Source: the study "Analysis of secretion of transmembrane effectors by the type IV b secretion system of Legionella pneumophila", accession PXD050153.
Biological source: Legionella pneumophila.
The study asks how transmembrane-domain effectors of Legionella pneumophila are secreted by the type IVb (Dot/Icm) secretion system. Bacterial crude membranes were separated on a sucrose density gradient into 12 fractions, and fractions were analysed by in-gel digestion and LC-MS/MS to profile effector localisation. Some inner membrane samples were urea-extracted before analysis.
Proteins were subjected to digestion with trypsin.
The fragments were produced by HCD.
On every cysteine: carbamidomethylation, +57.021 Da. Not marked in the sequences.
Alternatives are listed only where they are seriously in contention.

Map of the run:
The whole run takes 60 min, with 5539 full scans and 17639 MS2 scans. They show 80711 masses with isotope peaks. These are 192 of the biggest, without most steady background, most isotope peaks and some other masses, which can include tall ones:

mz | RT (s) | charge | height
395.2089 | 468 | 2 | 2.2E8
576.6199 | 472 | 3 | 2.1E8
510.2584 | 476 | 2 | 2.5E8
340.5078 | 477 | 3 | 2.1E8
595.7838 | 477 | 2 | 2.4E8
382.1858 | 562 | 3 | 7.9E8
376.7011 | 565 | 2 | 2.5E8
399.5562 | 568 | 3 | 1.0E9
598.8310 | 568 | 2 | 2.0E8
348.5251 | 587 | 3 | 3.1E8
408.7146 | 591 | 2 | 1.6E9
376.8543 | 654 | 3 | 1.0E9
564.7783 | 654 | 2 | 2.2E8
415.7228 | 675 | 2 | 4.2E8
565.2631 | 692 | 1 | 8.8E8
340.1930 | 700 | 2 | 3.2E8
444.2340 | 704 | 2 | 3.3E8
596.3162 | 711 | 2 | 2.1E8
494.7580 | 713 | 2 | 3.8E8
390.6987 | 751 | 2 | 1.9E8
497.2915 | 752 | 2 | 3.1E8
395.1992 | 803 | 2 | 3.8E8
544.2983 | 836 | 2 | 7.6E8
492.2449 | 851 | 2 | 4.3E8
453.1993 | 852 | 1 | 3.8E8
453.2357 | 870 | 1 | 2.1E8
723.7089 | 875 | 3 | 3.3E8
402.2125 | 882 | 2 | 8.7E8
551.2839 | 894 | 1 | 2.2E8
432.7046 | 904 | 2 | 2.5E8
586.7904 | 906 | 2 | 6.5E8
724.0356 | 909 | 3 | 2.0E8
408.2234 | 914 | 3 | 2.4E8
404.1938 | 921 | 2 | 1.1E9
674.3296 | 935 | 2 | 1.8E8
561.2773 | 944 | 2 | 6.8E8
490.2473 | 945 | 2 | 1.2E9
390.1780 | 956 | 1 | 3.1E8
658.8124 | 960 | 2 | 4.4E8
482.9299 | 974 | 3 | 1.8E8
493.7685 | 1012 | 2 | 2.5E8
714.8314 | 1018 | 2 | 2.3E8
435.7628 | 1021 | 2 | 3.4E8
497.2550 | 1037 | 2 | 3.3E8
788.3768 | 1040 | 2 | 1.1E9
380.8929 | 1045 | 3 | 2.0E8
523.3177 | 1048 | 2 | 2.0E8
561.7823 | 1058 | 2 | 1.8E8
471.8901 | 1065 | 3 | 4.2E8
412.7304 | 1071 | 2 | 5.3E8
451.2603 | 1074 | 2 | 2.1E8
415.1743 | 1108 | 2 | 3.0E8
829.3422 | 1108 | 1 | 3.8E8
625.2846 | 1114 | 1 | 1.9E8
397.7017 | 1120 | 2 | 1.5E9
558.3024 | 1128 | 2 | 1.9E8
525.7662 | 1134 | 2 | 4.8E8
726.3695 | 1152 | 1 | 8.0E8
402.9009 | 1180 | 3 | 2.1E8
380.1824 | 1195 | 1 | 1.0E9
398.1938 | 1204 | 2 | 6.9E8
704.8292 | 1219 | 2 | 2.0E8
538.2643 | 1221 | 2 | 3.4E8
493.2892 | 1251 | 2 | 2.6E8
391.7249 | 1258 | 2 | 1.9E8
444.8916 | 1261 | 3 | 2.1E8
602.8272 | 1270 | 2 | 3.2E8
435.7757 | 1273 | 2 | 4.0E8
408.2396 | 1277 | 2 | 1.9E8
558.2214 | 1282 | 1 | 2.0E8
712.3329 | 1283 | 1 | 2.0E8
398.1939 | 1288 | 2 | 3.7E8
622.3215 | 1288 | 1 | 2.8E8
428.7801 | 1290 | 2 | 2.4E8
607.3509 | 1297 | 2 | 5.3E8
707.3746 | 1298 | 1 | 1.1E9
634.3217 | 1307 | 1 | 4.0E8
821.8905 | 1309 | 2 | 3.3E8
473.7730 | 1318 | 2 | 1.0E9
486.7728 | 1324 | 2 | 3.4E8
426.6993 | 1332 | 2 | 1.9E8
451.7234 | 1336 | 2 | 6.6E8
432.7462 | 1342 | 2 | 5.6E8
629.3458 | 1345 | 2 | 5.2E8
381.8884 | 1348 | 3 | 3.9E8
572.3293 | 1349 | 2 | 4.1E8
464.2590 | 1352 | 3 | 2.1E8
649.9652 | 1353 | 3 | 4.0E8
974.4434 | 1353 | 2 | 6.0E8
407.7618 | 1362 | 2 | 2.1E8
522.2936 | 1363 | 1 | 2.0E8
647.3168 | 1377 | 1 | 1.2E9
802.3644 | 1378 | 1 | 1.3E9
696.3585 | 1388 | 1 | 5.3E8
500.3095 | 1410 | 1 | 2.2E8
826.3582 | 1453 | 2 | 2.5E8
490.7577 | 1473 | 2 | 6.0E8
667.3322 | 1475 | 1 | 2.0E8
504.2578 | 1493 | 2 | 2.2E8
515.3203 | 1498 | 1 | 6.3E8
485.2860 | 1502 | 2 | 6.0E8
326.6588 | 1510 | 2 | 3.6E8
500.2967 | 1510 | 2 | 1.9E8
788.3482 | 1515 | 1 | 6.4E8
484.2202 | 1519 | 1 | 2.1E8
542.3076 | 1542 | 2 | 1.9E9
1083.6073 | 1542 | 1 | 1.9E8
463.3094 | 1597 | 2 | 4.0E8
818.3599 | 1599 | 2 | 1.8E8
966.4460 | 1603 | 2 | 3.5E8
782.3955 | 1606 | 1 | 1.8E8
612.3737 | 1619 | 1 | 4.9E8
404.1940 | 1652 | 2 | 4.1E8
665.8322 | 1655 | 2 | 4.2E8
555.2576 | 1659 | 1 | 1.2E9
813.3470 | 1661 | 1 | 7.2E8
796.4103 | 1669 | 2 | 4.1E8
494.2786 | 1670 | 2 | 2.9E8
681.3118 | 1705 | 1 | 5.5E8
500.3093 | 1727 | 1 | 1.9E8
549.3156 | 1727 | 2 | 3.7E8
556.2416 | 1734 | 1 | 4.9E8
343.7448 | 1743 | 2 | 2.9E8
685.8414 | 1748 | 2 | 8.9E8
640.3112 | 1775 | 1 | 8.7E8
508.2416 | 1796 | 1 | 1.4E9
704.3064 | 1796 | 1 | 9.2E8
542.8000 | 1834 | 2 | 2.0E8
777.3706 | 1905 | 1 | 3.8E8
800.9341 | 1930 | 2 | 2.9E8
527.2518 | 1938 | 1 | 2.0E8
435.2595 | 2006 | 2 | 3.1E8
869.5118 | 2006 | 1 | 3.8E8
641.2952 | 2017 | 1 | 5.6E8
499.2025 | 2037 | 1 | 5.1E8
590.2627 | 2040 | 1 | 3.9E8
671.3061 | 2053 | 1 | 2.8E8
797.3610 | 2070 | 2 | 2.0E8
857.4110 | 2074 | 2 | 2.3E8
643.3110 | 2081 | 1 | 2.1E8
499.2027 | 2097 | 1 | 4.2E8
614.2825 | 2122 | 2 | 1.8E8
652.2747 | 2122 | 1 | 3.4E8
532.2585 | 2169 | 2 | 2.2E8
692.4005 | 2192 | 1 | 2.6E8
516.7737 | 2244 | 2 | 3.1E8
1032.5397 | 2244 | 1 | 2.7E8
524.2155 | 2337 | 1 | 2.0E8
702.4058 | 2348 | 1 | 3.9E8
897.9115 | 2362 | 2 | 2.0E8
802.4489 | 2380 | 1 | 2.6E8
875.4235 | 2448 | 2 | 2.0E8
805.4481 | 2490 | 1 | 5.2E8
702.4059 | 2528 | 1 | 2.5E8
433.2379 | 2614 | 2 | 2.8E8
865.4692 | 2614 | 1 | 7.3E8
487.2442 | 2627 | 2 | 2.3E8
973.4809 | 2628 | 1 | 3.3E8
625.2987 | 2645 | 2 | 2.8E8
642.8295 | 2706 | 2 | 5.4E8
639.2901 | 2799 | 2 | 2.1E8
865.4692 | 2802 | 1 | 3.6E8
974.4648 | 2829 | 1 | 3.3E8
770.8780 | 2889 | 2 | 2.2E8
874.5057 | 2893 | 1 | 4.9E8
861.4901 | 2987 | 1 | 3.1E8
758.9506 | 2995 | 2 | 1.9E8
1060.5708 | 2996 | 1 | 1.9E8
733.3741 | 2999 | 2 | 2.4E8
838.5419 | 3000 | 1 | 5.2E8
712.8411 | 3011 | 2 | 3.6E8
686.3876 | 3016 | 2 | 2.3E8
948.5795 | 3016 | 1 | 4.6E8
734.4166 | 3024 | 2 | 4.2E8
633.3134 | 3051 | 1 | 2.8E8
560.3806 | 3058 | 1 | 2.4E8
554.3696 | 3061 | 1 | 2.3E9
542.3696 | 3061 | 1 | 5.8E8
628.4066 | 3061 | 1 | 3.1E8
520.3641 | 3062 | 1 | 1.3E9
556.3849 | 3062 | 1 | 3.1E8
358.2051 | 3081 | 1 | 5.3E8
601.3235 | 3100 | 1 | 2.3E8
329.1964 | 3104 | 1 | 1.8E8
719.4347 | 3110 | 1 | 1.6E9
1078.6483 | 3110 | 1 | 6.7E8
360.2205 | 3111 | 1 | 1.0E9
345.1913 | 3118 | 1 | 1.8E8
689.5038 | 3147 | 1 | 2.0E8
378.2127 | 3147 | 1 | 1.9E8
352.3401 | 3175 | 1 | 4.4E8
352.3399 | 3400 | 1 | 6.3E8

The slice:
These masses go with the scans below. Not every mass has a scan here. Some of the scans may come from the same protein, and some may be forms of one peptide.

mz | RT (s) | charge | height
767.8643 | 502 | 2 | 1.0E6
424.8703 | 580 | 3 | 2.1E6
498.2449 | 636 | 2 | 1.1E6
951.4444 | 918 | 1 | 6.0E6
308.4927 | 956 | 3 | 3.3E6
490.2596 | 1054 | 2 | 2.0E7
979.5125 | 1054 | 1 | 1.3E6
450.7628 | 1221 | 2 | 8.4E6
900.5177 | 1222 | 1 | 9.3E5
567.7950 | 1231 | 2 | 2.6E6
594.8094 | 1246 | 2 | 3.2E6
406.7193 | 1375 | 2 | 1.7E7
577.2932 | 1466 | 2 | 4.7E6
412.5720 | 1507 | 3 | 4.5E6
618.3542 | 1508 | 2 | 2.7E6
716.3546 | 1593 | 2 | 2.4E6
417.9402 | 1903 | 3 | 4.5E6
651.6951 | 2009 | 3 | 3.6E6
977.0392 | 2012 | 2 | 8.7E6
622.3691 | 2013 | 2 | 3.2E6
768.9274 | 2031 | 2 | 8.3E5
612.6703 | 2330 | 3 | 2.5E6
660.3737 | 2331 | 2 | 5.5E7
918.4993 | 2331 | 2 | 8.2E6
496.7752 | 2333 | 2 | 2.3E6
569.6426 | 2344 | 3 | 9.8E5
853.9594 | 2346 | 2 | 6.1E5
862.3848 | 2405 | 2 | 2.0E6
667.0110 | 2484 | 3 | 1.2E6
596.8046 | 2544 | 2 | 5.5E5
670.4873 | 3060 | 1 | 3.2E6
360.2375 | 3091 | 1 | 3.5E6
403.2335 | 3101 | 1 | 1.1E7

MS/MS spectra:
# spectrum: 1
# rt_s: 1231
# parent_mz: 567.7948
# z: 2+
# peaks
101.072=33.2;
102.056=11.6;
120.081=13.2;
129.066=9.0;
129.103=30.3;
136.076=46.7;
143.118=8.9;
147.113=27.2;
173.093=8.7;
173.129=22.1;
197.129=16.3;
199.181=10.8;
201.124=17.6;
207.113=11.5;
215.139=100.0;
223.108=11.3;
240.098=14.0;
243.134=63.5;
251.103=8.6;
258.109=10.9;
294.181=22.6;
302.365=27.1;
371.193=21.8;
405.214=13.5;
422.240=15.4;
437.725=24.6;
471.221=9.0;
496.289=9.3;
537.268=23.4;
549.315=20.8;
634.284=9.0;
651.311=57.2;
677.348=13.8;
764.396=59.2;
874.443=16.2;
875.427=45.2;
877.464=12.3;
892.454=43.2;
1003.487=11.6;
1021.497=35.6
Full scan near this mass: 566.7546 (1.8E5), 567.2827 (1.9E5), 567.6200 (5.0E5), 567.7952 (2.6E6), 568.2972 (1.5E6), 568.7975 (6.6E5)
Suggested sequence: IEQLNDQFK (very high)
Peaks accounted for:
m/z 101.072: imm Q
m/z 102.056: imm E
m/z 120.081: imm F
m/z 129.103: y1-H2O
m/z 147.113: y1
m/z 215.139: a2
m/z 240.098: internal EQ-H2O
m/z 243.134: b2
m/z 258.109: internal EQ
m/z 294.181: y2
m/z 371.193: b3
m/z 405.214: y3-NH3
m/z 422.240: y3
m/z 437.725: y7-H2O++
m/z 471.221: internal QLND
m/z 537.268: y4
m/z 634.284: y5-NH3
m/z 651.311: y5
m/z 764.396: y6
m/z 874.443: y7-H2O
m/z 875.427: y7-NH3
m/z 892.454: y7
m/z 1003.487: y8-H2O
m/z 1021.497: y8

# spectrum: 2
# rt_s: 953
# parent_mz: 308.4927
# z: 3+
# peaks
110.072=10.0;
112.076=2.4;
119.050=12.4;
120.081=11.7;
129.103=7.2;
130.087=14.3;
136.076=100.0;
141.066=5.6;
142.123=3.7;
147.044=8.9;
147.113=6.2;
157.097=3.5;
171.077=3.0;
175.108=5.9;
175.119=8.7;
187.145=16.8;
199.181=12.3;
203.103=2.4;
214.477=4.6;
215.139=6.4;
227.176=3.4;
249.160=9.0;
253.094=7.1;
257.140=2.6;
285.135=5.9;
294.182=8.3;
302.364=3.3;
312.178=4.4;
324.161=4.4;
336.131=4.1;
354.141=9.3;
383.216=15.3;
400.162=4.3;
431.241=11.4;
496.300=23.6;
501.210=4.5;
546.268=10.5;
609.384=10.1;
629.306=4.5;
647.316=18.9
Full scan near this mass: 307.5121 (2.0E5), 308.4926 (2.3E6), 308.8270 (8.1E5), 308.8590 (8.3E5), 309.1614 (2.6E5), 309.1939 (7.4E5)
Suggested sequence: YLTDHFK (very high)
Peaks accounted for:
m/z 110.072: imm H
m/z 120.081: imm F
m/z 129.103: y1-H2O
m/z 130.087: y1-NH3
m/z 136.076: imm Y
m/z 147.113: y1
m/z 187.145: internal LT-CO
m/z 215.139: internal LT
m/z 249.160: a2
m/z 253.094: internal DH
m/z 257.140: internal HF-CO
m/z 285.135: internal HF
m/z 294.182: y2
m/z 324.161: y5++
m/z 336.131: internal TDH-H2O
m/z 354.141: internal TDH
m/z 400.162: internal DHF
m/z 431.241: y3
m/z 501.210: internal TDHF
m/z 546.268: y4
m/z 629.306: y5-H2O
m/z 647.316: y5

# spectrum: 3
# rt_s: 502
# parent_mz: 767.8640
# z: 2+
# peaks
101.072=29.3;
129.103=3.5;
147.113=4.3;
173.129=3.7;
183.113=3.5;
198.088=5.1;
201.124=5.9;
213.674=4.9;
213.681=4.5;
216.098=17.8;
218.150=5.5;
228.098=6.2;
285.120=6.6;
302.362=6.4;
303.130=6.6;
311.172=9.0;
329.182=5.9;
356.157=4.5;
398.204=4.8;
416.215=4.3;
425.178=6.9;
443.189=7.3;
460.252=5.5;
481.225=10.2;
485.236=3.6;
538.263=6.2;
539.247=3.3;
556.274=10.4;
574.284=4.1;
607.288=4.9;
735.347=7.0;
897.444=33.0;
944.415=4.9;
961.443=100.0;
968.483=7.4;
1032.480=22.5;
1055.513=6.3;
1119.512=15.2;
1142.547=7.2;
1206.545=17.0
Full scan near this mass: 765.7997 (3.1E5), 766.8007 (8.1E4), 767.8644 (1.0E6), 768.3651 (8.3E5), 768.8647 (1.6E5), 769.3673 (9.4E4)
Suggested sequence: LSQSSAPEQM[Oxidation]NQAK (very high)
Peaks accounted for:
m/z 101.072: imm Q
m/z 129.103: y1-H2O
m/z 147.113: y1
m/z 173.129: a2
m/z 183.113: b2-H2O
m/z 198.088: internal SQ-H2O
m/z 201.124: b2
m/z 216.098: internal SQ
m/z 218.150: y2
m/z 285.120: internal SQS-H2O
m/z 303.130: internal SQS
m/z 311.172: b3-H2O
m/z 329.182: b3
m/z 398.204: b4-H2O
m/z 416.215: b4
m/z 460.252: y4
m/z 481.225: y8++
m/z 485.236: b5-H2O
m/z 556.274: b6-H2O
m/z 574.284: b6
m/z 607.288: y5
m/z 735.347: y6
m/z 897.444: y8-CH4SO
m/z 944.415: y8-NH3
m/z 961.443: y8
m/z 968.483: y9-CH4SO
m/z 1032.480: y9
m/z 1055.513: y10-CH4SO
m/z 1119.512: y10
m/z 1142.547: y11-CH4SO
m/z 1206.545: y11

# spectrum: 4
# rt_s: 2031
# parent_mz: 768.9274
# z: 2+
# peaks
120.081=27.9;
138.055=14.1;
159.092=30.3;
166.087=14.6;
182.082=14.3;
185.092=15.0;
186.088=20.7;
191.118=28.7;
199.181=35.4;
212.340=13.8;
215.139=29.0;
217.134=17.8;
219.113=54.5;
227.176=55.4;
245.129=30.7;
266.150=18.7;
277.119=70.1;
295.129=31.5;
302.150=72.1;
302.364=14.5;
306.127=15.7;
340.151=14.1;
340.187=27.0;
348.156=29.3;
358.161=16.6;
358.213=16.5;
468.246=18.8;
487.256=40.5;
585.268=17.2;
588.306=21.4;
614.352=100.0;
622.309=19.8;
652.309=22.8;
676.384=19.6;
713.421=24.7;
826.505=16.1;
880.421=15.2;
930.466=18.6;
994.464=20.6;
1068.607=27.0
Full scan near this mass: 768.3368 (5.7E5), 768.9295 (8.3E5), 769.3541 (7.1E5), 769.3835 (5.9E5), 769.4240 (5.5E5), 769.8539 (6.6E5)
Suggested sequence: ANPSVNQLVPALDAK (moderate)
Peaks accounted for:
m/z 186.088: b2
m/z 614.352: y6
m/z 676.384: y13++
m/z 713.421: y7
m/z 826.505: y8
m/z 1068.607: y10

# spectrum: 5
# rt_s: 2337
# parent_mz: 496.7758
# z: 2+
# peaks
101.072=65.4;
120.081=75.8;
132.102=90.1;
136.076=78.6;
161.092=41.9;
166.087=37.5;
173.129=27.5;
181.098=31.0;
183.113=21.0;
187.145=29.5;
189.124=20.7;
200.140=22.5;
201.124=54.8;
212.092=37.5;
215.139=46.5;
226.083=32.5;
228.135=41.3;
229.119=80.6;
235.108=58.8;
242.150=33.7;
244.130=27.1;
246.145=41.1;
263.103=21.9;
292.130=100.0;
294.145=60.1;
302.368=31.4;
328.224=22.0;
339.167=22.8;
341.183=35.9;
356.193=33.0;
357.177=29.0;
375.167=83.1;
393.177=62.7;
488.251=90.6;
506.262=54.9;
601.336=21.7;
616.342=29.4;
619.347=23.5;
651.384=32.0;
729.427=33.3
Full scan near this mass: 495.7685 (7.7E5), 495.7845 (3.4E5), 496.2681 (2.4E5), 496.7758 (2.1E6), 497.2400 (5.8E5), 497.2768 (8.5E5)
Suggested sequence: YQTLIQNL (very high)
Peaks accounted for:
m/z 101.072: imm Q
m/z 132.102: y1
m/z 136.076: imm Y
m/z 187.145: internal TL-CO
m/z 215.139: internal TL
m/z 228.135: y2-H2O
m/z 229.119: y2-NH3
m/z 242.150: internal IQ
m/z 246.145: y2
m/z 292.130: b2
m/z 328.224: internal TLI
m/z 356.193: y3-H2O
m/z 357.177: y3-NH3
m/z 375.167: b3-H2O
m/z 393.177: b3
m/z 506.262: b4
m/z 601.336: b5-H2O
m/z 619.347: b5

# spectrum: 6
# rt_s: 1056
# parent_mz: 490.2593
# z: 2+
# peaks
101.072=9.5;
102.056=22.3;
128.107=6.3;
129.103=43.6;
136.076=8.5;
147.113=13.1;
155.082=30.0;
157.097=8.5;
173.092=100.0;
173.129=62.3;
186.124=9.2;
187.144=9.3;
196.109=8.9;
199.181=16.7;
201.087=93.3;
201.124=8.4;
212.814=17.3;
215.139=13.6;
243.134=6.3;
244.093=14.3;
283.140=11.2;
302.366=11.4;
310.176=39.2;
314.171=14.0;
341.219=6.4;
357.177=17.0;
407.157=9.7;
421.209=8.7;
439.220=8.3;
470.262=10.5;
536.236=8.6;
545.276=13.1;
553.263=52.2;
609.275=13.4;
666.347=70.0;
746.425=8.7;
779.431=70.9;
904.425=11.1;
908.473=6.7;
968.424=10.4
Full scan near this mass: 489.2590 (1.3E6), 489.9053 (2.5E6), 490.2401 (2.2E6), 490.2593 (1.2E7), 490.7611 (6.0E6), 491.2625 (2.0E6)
Suggested sequence: AEIINEYK (very high)
Peaks accounted for:
m/z 102.056: imm E
m/z 129.103: y1-H2O
m/z 136.076: imm Y
m/z 147.113: y1
m/z 173.092: a2
m/z 201.087: b2
m/z 215.139: internal EI-CO
m/z 243.134: internal EI
m/z 244.093: internal NE
m/z 310.176: y2
m/z 314.171: b3
m/z 341.219: internal IIN
m/z 357.177: internal INE
m/z 407.157: internal NEY
m/z 421.209: y3-H2O
m/z 439.220: y3
m/z 470.262: internal EIIN
m/z 536.236: y4-NH3
m/z 553.263: y4
m/z 666.347: y5
m/z 779.431: y6
m/z 908.473: y7

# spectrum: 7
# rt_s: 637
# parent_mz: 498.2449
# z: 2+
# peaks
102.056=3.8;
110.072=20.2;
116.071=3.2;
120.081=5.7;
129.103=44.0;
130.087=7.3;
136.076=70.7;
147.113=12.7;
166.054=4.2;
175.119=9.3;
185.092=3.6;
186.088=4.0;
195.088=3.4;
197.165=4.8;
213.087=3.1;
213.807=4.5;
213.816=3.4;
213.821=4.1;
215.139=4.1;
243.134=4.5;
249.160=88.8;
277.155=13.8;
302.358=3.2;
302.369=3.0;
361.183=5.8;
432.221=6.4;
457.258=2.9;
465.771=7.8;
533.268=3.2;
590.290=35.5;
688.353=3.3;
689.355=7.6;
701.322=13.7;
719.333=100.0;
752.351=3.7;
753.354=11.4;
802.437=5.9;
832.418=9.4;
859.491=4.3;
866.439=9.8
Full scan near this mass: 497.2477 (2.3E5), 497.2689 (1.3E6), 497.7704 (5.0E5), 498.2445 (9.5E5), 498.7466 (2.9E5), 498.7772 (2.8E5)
Suggested sequence: YIEGTAGER (very high)
Peaks accounted for:
m/z 102.056: imm E
m/z 136.076: imm Y
m/z 175.119: y1
m/z 215.139: internal IE-CO
m/z 243.134: internal IE
m/z 249.160: a2
m/z 277.155: b2
m/z 361.183: y3
m/z 432.221: y4
m/z 533.268: y5
m/z 590.290: y6
m/z 701.322: y7-H2O
m/z 719.333: y7
m/z 832.418: y8

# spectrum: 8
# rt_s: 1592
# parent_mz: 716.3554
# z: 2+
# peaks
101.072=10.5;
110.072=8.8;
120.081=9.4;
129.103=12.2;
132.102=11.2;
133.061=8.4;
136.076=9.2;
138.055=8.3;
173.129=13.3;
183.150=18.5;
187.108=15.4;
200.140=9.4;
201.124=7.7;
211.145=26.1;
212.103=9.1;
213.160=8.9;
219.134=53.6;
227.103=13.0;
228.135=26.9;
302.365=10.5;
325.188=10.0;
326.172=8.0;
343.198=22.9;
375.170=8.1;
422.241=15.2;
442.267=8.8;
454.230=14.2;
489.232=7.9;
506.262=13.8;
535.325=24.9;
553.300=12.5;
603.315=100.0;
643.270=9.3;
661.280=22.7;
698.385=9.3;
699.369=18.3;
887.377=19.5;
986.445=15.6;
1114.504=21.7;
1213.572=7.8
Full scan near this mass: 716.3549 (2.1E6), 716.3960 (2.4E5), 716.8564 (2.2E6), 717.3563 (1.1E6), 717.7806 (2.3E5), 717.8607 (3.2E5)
Suggested sequence: GDKDTGSPEVQVSL (high)
Peaks accounted for:
m/z 101.072: imm Q
m/z 132.102: y1
m/z 201.124: y2-H2O
m/z 219.134: y2
m/z 326.172: internal PEV
m/z 454.230: internal PEVQ
m/z 553.300: internal PEVQV
m/z 643.270: b7-H2O
m/z 661.280: b7
m/z 887.377: b9
m/z 986.445: b10
m/z 1114.504: b11
m/z 1213.572: b12

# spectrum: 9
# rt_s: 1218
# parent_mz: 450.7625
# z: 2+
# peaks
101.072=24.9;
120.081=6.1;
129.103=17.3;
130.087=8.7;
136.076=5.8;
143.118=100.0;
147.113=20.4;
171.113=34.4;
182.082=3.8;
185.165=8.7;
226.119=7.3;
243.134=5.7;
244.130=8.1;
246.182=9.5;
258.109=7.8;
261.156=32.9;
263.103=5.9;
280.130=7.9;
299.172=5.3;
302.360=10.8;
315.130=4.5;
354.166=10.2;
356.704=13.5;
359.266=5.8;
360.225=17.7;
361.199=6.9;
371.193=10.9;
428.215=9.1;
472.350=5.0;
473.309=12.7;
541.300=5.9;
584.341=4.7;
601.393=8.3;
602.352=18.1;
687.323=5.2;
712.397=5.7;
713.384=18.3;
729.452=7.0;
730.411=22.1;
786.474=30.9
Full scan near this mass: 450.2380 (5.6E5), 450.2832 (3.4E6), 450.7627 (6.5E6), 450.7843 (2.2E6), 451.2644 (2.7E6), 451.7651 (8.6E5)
Suggested sequence: GLQELVNK (very high)
Peaks accounted for:
m/z 101.072: imm Q
m/z 129.103: y1-H2O
m/z 130.087: y1-NH3
m/z 143.118: a2
m/z 147.113: y1
m/z 171.113: b2
m/z 243.134: internal EL
m/z 244.130: y2-NH3
m/z 258.109: internal QE
m/z 261.156: y2
m/z 299.172: b3
m/z 356.704: y6-H2O++
m/z 360.225: y3
m/z 371.193: internal LQE
m/z 428.215: b4
m/z 473.309: y4
m/z 541.300: b5
m/z 584.341: y5-H2O
m/z 602.352: y5
m/z 712.397: y6-H2O
m/z 713.384: y6-NH3
m/z 730.411: y6
Probable co-eluting peptide: LGQEIIVK/2 at m/z 450.28, with y2 246.182, y3 359.266, y4 472.350, y5 601.393, y6 729.452, y7 786.474

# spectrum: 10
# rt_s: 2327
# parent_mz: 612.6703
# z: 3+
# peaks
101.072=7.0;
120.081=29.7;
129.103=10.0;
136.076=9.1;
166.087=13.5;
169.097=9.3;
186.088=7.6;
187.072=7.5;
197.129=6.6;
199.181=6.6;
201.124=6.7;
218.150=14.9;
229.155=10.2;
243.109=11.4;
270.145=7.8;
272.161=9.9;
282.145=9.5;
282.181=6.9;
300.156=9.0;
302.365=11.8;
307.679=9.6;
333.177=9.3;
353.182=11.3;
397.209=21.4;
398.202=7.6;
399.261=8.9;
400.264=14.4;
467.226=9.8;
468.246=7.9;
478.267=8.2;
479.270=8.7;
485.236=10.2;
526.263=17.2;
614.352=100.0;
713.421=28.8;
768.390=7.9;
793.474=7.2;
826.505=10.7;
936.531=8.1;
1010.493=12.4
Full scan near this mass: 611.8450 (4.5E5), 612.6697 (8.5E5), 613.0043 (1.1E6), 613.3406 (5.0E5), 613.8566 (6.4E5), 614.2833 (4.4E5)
Suggested sequence: EGLANPSVNQLVPALDAK (very high)
Peaks accounted for:
m/z 101.072: imm Q
m/z 129.103: y1-H2O
m/z 169.097: internal PA
m/z 186.088: internal AN
m/z 187.072: b2
m/z 197.129: internal VP
m/z 201.124: y2-NH3
m/z 218.150: y2
m/z 243.109: internal NQ
m/z 272.161: a3
m/z 282.145: b3-H2O
m/z 282.181: internal PAL
m/z 300.156: b3
m/z 307.679: y6++
m/z 333.177: y3
m/z 353.182: b4-H2O
m/z 397.209: internal PALD
m/z 398.202: internal NPSV
m/z 467.226: b5-H2O
m/z 468.246: internal PALDA
m/z 485.236: b5
m/z 526.263: internal PSVNQ
m/z 614.352: y6
m/z 713.421: y7
m/z 768.390: b8
m/z 826.505: y8
m/z 1010.493: b10

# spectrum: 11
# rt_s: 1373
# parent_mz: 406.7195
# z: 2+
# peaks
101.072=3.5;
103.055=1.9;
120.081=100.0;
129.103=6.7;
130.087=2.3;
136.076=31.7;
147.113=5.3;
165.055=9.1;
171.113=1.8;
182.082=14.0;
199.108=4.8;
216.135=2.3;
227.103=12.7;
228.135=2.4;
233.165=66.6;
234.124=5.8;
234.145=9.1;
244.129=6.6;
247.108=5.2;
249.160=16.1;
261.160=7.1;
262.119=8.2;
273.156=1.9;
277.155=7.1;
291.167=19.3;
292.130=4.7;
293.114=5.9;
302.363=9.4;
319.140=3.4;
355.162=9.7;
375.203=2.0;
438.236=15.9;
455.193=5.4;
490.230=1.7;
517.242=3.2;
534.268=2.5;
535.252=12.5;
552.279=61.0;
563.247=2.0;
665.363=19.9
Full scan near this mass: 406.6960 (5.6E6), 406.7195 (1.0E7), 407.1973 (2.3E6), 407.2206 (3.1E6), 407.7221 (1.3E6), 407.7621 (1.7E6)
Suggested sequence: FINFGSK (high)
Peaks accounted for:
m/z 120.081: imm F
m/z 129.103: y1-H2O
m/z 130.087: y1-NH3
m/z 147.113: y1
m/z 216.135: y2-H2O
m/z 228.135: internal IN
m/z 233.165: a2
m/z 234.124: internal NF-CO
m/z 234.145: y2
m/z 261.160: b2
m/z 262.119: internal NF
m/z 273.156: y3-H2O
m/z 291.167: y3
m/z 292.130: internal FGS
m/z 319.140: internal NFG
m/z 375.203: b3
m/z 438.236: y4
m/z 534.268: y5-H2O
m/z 535.252: y5-NH3
m/z 552.279: y5
m/z 665.363: y6

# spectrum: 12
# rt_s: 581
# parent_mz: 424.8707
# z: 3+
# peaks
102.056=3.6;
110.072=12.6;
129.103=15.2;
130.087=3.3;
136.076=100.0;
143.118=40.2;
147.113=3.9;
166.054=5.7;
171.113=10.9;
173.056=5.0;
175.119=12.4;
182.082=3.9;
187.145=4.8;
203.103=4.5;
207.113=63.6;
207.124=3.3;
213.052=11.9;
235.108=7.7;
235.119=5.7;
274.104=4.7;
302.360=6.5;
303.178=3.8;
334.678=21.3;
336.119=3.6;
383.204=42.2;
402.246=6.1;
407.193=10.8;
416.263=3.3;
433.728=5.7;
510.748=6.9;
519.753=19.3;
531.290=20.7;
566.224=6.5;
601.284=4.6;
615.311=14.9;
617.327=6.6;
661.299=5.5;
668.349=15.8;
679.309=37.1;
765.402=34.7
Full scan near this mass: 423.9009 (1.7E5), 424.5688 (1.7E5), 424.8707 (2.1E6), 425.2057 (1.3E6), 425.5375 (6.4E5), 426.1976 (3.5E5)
Suggested sequence: AYGDTPHEQVR (very high)
Peaks accounted for:
m/z 102.056: imm E
m/z 110.072: imm H
m/z 136.076: imm Y
m/z 173.056: internal GD
m/z 175.119: y1
m/z 207.113: a2
m/z 207.124: internal PH-CO
m/z 235.108: b2
m/z 235.119: internal PH
m/z 274.104: internal GDT
m/z 334.678: y5++
m/z 336.119: internal YGD
m/z 383.204: y6++
m/z 402.246: y3
m/z 433.728: y7++
m/z 510.748: y9-H2O++
m/z 519.753: y9++
m/z 531.290: y4
m/z 601.284: y10++
m/z 668.349: y5
m/z 765.402: y6

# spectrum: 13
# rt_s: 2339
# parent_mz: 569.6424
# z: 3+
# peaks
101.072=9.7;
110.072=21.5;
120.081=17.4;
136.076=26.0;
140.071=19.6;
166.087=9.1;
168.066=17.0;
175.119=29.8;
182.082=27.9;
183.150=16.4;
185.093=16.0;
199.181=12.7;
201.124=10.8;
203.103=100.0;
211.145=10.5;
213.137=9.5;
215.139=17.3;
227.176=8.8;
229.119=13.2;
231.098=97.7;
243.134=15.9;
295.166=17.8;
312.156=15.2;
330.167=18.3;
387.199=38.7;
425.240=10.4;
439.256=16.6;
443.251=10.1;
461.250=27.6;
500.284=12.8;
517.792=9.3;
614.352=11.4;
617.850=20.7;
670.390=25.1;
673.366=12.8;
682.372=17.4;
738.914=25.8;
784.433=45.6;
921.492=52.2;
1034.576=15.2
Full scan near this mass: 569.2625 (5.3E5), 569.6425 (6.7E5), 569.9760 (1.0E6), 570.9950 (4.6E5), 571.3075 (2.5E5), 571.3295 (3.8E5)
Suggested sequence: TEIESLIHNGLLPDR (very high)
Peaks accounted for:
m/z 110.072: imm H
m/z 175.119: y1
m/z 183.150: internal LP-CO
m/z 199.181: internal LI-CO
m/z 201.124: internal SL
m/z 203.103: a2
m/z 211.145: internal LP
m/z 215.139: internal EI-CO
m/z 227.176: internal LI
m/z 231.098: b2
m/z 243.134: internal EI
m/z 312.156: internal IES-H2O
m/z 330.167: internal IES
m/z 387.199: y3
m/z 439.256: internal LLPD
m/z 443.251: internal IESL
m/z 461.250: y8++
m/z 500.284: y4
m/z 517.792: y9++
m/z 617.850: y11++
m/z 670.390: y6
m/z 673.366: y12-H2O++
m/z 682.372: y12++
m/z 738.914: y13++
m/z 784.433: y7
m/z 921.492: y8
m/z 1034.576: y9

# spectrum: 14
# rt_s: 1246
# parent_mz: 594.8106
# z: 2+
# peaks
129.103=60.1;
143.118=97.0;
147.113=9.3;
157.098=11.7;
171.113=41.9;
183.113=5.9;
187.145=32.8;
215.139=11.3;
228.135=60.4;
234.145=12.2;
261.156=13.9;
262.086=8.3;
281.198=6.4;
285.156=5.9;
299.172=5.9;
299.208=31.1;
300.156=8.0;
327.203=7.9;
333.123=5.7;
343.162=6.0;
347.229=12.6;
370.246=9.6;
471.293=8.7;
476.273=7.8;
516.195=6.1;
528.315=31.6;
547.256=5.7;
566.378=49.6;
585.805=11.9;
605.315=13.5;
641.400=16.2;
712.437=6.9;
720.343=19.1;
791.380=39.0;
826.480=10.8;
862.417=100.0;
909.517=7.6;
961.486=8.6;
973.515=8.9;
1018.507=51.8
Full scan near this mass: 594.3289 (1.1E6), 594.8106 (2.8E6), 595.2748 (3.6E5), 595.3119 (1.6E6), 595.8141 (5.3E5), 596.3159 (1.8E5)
Suggested sequence: GIGVAADEELSK (very high)
Peaks accounted for:
m/z 129.103: y1-H2O
m/z 143.118: a2
m/z 147.113: y1
m/z 157.098: internal GV
m/z 171.113: b2
m/z 228.135: b3
m/z 234.145: y2
m/z 299.172: internal GVAA
m/z 299.208: a4
m/z 327.203: b4
m/z 347.229: y3
m/z 476.273: y4
m/z 585.805: prec-H2O++
m/z 605.315: y5
m/z 720.343: y6
m/z 791.380: y7
m/z 862.417: y8
m/z 961.486: y9
m/z 1018.507: y10

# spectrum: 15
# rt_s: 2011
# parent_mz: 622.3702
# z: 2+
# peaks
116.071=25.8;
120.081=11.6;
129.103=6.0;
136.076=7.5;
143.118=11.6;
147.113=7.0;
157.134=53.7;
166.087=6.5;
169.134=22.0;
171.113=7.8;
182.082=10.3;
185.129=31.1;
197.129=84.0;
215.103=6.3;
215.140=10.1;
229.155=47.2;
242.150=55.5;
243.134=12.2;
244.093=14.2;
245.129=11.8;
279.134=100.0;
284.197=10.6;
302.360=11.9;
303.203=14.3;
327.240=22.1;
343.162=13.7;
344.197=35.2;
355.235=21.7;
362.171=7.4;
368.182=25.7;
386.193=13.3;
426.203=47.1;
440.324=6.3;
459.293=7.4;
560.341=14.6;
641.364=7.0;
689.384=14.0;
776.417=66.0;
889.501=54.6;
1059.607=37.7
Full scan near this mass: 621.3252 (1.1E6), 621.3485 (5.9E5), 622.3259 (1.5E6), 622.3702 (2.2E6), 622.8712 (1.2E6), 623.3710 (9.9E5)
Suggested sequence: ALGLLSETGVGVK (very high)
Peaks accounted for:
m/z 129.103: y1-H2O
m/z 143.118: internal LG-CO
m/z 147.113: y1
m/z 157.134: a2
m/z 171.113: internal LG
m/z 185.129: b2
m/z 229.155: y2-NH3
m/z 242.150: b3
m/z 284.197: internal LGL
m/z 303.203: y3
m/z 327.240: a4
m/z 355.235: b4
m/z 459.293: y5
m/z 560.341: y6
m/z 689.384: y7
m/z 776.417: y8
m/z 889.501: y9
m/z 1059.607: y11

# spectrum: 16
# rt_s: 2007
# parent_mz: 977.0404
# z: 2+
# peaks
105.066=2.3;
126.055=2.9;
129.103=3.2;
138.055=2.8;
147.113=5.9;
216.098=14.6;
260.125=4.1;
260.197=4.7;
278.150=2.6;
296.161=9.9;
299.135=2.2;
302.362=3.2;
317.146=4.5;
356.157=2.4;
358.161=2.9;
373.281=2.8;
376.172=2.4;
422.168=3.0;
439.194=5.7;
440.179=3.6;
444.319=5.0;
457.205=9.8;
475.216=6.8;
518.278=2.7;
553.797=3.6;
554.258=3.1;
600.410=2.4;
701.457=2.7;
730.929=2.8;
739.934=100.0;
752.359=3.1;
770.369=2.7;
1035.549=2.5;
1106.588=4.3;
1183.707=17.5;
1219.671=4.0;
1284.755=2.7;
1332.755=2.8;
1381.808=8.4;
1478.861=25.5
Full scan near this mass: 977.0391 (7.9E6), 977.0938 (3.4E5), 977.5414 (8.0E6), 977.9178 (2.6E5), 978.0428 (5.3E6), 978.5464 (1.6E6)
Suggested sequence: SQTGTPPTPSGQITGVALLK (very high)
Peaks accounted for:
m/z 129.103: y1-H2O
m/z 147.113: y1
m/z 216.098: b2
m/z 260.125: internal TGT
m/z 260.197: y2
m/z 278.150: internal TPP-H2O
m/z 296.161: internal TPP
m/z 299.135: b3-H2O
m/z 317.146: b3
m/z 356.157: b4-H2O
m/z 373.281: y3
m/z 444.319: y4
m/z 457.205: b5-H2O
m/z 475.216: b5
m/z 554.258: b6-H2O
m/z 600.410: y6
m/z 701.457: y7
m/z 730.929: y15-H2O++
m/z 739.934: y15++
m/z 752.359: b8-H2O
m/z 770.369: b8
m/z 1183.707: y12
m/z 1284.755: y13
m/z 1381.808: y14
m/z 1478.861: y15

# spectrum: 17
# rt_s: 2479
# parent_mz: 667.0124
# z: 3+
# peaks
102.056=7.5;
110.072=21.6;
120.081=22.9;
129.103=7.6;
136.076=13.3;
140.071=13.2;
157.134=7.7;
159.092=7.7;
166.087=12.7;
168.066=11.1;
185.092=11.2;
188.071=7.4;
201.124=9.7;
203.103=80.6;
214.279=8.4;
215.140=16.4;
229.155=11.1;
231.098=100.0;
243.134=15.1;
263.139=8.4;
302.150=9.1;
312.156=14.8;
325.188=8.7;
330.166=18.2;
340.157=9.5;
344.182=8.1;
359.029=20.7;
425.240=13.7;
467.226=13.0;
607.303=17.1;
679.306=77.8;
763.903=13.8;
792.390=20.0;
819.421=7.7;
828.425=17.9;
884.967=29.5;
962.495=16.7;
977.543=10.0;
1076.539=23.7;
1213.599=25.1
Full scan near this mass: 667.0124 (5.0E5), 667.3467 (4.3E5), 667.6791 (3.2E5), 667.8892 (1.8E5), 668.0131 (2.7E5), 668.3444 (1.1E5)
Against scan 13, the neutral mass is about 292.11 Da heavier. Recurring here: that scan's b2. Moved by the same mass: that scan's y1 to 467.226 (y3 here), y3 to 679.306 (y5 here), y4 to 792.390 (y6 here), y6 to 962.495 (y8 here), y7 to 1076.539 (y9 here).
Suggested sequence: TEIESLIHNGLLPDREY (very high)
Peaks accounted for:
m/z 102.056: imm E
m/z 110.072: imm H
m/z 136.076: imm Y
m/z 201.124: internal SL
m/z 203.103: a2
m/z 215.140: internal EI-CO
m/z 231.098: b2
m/z 243.134: internal EI
m/z 312.156: internal IES-H2O
m/z 330.166: internal IES
m/z 340.157: y5++
m/z 344.182: b3
m/z 467.226: y3
m/z 607.303: y10++
m/z 679.306: y5
m/z 763.903: y13++
m/z 792.390: y6
m/z 819.421: y14-H2O++
m/z 828.425: y14++
m/z 884.967: y15++
m/z 962.495: y8
m/z 1076.539: y9
m/z 1213.599: y10

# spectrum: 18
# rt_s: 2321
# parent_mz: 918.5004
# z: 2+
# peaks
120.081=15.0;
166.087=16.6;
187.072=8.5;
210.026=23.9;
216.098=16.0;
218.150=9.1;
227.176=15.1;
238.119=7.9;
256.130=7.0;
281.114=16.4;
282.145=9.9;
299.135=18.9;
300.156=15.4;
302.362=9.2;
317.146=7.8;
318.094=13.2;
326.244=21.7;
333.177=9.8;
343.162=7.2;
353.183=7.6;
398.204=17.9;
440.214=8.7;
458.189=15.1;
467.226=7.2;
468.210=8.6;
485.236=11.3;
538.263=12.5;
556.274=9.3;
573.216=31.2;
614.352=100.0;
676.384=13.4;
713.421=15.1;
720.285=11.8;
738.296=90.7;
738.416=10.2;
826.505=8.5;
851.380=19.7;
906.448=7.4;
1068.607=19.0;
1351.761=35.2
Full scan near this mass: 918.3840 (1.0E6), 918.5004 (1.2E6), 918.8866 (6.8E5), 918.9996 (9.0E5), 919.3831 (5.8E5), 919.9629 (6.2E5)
The same neutral mass as scan 10, at another charge and at about the same time. The peaks in common include that scan's b2, b3, b5, y2, y3, y6, y7 and y8.
Suggested sequence: EGLANPSVNQLVPALDAK (very high)
Peaks accounted for:
m/z 187.072: b2
m/z 218.150: y2
m/z 282.145: b3-H2O
m/z 299.135: internal NPS
m/z 300.156: b3
m/z 333.177: y3
m/z 353.183: b4-H2O
m/z 398.204: internal NPSV
m/z 467.226: b5-H2O
m/z 468.210: b5-NH3
m/z 485.236: b5
m/z 614.352: y6
m/z 676.384: y13++
m/z 713.421: y7
m/z 826.505: y8
m/z 1068.607: y10
m/z 1351.761: y13

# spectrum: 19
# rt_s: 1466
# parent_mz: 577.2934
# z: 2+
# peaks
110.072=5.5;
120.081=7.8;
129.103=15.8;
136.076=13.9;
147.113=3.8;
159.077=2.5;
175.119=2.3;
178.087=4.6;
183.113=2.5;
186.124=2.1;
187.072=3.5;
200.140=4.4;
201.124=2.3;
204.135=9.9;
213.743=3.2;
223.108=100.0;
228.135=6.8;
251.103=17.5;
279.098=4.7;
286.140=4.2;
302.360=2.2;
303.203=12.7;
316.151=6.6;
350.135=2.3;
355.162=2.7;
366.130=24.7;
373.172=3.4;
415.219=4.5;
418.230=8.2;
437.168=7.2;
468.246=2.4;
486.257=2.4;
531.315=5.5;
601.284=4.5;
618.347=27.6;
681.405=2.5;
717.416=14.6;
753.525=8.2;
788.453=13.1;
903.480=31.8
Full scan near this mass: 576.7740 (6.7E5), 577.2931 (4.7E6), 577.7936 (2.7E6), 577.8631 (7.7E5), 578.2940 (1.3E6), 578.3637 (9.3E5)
Suggested sequence: SYDAVSLDVGK (very high)
Peaks accounted for:
m/z 129.103: y1-H2O
m/z 136.076: imm Y
m/z 147.113: y1
m/z 159.077: internal DA-CO
m/z 183.113: internal SL-H2O
m/z 186.124: y2-H2O
m/z 187.072: internal DA
m/z 201.124: internal SL
m/z 204.135: y2
m/z 223.108: a2
m/z 251.103: b2
m/z 279.098: internal YD
m/z 286.140: internal DAV
m/z 303.203: y3
m/z 316.151: internal SLD
m/z 350.135: internal YDA
m/z 366.130: b3
m/z 373.172: internal DAVS
m/z 415.219: internal VSLD
m/z 418.230: y4
m/z 437.168: b4
m/z 531.315: y5
m/z 618.347: y6
m/z 717.416: y7
m/z 788.453: y8
m/z 903.480: y9

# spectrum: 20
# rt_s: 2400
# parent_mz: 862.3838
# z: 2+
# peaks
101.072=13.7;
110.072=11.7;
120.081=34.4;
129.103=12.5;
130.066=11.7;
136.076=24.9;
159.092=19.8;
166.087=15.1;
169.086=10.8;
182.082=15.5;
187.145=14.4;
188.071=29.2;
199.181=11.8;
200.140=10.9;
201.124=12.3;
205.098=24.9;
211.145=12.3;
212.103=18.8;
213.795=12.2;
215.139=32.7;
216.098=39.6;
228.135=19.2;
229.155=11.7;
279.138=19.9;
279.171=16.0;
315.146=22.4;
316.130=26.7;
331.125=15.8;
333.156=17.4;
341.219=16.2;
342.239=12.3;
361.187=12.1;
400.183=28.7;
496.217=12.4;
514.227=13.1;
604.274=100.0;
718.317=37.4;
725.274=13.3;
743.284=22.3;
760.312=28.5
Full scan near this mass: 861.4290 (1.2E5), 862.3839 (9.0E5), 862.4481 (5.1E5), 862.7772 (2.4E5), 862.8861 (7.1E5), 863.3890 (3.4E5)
Suggested sequence: TNDTDNVFVNPSSQW (very high)
Peaks accounted for:
m/z 101.072: imm Q
m/z 120.081: imm F
m/z 159.092: imm W
m/z 205.098: y1
m/z 212.103: internal NP
m/z 216.098: b2
m/z 315.146: y2-H2O
m/z 316.130: y2-NH3
m/z 331.125: b3
m/z 333.156: y2
m/z 361.187: internal NVF
m/z 400.183: internal PSSQ
m/z 604.274: y5
m/z 718.317: y6
m/z 743.284: b7-NH3
m/z 760.312: b7

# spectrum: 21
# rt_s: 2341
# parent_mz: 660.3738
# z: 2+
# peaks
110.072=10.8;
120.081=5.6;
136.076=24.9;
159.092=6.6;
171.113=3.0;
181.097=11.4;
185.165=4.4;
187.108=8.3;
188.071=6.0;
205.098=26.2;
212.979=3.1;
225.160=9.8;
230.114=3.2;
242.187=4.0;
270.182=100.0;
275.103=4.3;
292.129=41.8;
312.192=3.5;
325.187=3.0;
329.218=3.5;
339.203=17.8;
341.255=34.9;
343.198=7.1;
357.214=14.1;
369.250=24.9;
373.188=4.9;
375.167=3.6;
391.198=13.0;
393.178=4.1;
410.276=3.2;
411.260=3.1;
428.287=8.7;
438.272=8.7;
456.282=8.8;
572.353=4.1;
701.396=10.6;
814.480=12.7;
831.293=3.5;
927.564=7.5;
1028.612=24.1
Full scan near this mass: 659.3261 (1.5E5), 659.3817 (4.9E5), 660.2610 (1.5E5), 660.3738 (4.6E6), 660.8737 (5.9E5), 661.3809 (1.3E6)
Suggested sequence: YQTLIQ[Deamidated]NLGLR (very high)
Peaks accounted for:
m/z 136.076: imm Y
m/z 275.103: b2-NH3
m/z 292.129: b2
m/z 325.187: internal QTL-H2O
m/z 343.198: internal QTL
m/z 375.167: b3-H2O
m/z 393.178: b3
m/z 456.282: internal QTLI
m/z 572.353: y5
m/z 701.396: y6
m/z 814.480: y7
m/z 927.564: y8
m/z 1028.612: y9

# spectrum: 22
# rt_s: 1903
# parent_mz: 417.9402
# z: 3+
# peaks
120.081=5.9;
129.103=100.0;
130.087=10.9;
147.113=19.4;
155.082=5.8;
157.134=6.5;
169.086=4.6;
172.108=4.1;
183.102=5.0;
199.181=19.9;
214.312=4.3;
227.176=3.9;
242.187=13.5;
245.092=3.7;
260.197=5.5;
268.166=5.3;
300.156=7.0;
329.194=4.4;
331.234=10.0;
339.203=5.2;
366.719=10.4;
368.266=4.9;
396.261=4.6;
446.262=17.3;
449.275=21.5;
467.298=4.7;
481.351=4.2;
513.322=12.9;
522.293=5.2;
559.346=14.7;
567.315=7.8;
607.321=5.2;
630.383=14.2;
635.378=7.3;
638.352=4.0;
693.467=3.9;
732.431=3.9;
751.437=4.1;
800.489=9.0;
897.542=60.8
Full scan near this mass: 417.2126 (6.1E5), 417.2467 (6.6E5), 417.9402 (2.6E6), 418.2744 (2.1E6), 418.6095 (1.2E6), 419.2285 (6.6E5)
Suggested sequence: ILKPGLALDALK (low) / ILKPGLALDAIK (low)
Peaks accounted for (top candidate):
m/z 129.103: y1-H2O
m/z 130.087: y1-NH3
m/z 147.113: y1
m/z 155.082: internal PG
m/z 199.181: a2
m/z 227.176: b2
m/z 242.187: y2-H2O
m/z 260.197: y2
m/z 268.166: internal PGL
m/z 300.156: internal ALD
m/z 331.234: y3
m/z 339.203: internal PGLA
m/z 396.261: internal LKPG
m/z 446.262: y4
m/z 449.275: y9++
m/z 513.322: y10++
m/z 559.346: y5
m/z 567.315: internal PGLALD
m/z 630.383: y6
m/z 693.467: b7
m/z 800.489: y8
m/z 897.542: y9

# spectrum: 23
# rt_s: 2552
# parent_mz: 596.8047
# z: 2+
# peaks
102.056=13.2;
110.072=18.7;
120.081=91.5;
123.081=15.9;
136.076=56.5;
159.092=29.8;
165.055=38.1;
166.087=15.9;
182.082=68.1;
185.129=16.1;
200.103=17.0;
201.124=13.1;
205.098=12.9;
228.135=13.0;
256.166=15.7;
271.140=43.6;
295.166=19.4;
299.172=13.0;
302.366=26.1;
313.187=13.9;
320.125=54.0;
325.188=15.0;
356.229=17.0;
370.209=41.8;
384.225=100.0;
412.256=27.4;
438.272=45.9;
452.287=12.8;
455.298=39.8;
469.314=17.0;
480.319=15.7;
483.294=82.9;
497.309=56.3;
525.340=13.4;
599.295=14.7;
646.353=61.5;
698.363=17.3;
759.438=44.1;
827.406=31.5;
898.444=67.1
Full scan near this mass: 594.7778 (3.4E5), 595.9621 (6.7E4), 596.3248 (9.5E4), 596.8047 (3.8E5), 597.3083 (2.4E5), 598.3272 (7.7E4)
Suggested sequence: GGFHSLVEALY (very high)
Peaks accounted for:
m/z 102.056: imm E
m/z 110.072: imm H
m/z 120.081: imm F
m/z 136.076: imm Y
m/z 182.082: y1
m/z 295.166: y2
m/z 599.295: b6
m/z 698.363: b7
m/z 827.406: b8
m/z 898.444: b9

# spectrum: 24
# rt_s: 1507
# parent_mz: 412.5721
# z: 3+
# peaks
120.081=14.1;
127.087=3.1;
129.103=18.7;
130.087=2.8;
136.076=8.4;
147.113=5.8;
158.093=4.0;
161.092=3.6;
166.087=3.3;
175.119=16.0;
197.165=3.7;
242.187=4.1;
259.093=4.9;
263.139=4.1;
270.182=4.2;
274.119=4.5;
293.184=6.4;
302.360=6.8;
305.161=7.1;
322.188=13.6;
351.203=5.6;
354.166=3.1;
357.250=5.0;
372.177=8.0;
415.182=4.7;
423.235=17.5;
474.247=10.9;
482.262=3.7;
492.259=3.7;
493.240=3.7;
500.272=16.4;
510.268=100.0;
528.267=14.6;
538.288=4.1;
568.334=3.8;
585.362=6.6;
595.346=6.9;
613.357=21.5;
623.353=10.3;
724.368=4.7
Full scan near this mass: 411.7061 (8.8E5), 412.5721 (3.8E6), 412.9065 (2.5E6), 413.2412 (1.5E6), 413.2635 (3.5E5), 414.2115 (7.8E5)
Suggested sequence: IKEELISTFR (very high)
Peaks accounted for:
m/z 120.081: imm F
m/z 158.093: y1-NH3
m/z 175.119: y1
m/z 242.187: b2
m/z 259.093: internal EE
m/z 305.161: y2-NH3
m/z 322.188: y2
m/z 354.166: internal EEL-H2O
m/z 372.177: internal EEL
m/z 423.235: y3
m/z 482.262: b4-H2O
m/z 492.259: y4-H2O
m/z 493.240: y4-NH3
m/z 500.272: b4
m/z 510.268: y4
m/z 585.362: a5
m/z 595.346: b5-H2O
m/z 613.357: b5
m/z 623.353: y5

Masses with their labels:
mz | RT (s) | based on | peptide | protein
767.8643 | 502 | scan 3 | LSQSSAPEQM[Oxidation]NQAK | Enhanced entry protein EnhC (A0AAN5SZC6)
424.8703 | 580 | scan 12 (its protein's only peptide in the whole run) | AYGDTPHEQVR | Zinc metalloprotease HtpX (A0A378K9Y1) (rests on one peptide)
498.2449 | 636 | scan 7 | YIEGTAGER | Enhanced entry protein EnhC (A0AAN5SZC6)
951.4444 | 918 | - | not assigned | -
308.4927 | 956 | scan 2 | YLTDHFK | rpsO
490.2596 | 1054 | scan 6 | AEIINEYK | rpsO
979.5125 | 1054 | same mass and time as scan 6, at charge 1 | AEIINEYK | rpsO
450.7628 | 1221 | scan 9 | GLQELVNK | rpsO
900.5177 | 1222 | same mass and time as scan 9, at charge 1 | GLQELVNK | rpsO
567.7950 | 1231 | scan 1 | IEQLNDQFK | DUF58 domain-containing protein (A0AAN5PI40)
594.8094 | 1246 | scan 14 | GIGVAADEELSK | Enhanced entry protein EnhC (A0AAN5SZC6)
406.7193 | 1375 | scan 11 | FINFGSK | Major outer membrane protein (A0AAN5Q3G7)
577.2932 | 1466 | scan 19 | SYDAVSLDVGK | Major outer membrane protein (A0AAN5Q3G7)
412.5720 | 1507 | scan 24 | IKEELISTFR | Major outer membrane protein (A0AAN5Q3G7)
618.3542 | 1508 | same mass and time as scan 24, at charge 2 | IKEELISTFR | Major outer membrane protein (A0AAN5Q3G7)
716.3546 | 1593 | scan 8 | GDKDTGSPEVQVSL | rpsO
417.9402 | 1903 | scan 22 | ILKPGLALDALK (I or L uncertain) | Lpg0518 family Dot/Icm T4SS effector (A0AAN5PJI3)
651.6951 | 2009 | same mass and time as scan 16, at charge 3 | SQTGTPPTPSGQITGVALLK | Major outer membrane protein (A0AAN5Q3G7)
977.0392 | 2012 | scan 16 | SQTGTPPTPSGQITGVALLK | Major outer membrane protein (A0AAN5Q3G7)
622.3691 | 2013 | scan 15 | ALGLLSETGVGVK | Enhanced entry protein EnhC (A0AAN5SZC6)
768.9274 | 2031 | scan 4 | ANPSVNQLVPALDAK (uncertain) | Major outer membrane protein (A0AAN5Q3G7), if the peptide is right
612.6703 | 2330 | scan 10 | EGLANPSVNQLVPALDAK | Major outer membrane protein (A0AAN5Q3G7)
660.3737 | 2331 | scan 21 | YQTLIQ[Deamidated]NLGLR | rpsO
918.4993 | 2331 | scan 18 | EGLANPSVNQLVPALDAK | Major outer membrane protein (A0AAN5Q3G7)
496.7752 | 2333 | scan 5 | YQTLIQNL | rpsO
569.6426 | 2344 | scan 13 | TEIESLIHNGLLPDR | Lpg0518 family Dot/Icm T4SS effector (A0AAN5PJI3)
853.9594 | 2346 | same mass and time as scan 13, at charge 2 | TEIESLIHNGLLPDR | Lpg0518 family Dot/Icm T4SS effector (A0AAN5PJI3)
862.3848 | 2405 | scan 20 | TNDTDNVFVNPSSQW | Major outer membrane protein (A0AAN5Q3G7)
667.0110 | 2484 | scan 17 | TEIESLIHNGLLPDREY | Lpg0518 family Dot/Icm T4SS effector (A0AAN5PJI3)
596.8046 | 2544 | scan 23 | GGFHSLVEALY | Lpg0518 family Dot/Icm T4SS effector (A0AAN5PJI3)
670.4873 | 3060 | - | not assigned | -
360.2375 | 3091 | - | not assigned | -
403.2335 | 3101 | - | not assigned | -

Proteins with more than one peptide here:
- Scans 2, 5, 6, 8, 9 and 21: 6 peptides of Small ribosomal subunit protein uS15 (rpsO, Q5ZRV7). These scans cover residues 9-16, 18-31, 38-44, 55-62 and 78-88 of its 91 residues.
- Scans 3, 7, 14 and 15: 4 peptides of Enhanced entry protein EnhC (JBJ86_00680, A0AAN5SZC6). These scans cover residues 304-315, 802-815, 1008-1020 and 1085-1093 of its 1200 residues.
- Scans 10, 11, 16, 18, 19, 20 and 24: 6 peptides of Major outer membrane protein (JBK99_15245, A0AAN5Q3G7). These scans cover residues 114-128, 133-152, 161-178, 192-201 and 274-291 of its 363 residues. Scan 4 may belong here too.
- Scans 13, 17, 22 and 23: 4 peptides of Lpg0518 family Dot/Icm T4SS effector (JBJ86_08345, A0AAN5PJI3). These scans cover residues 6-22, 76-87 and 189-199 of its 282 residues.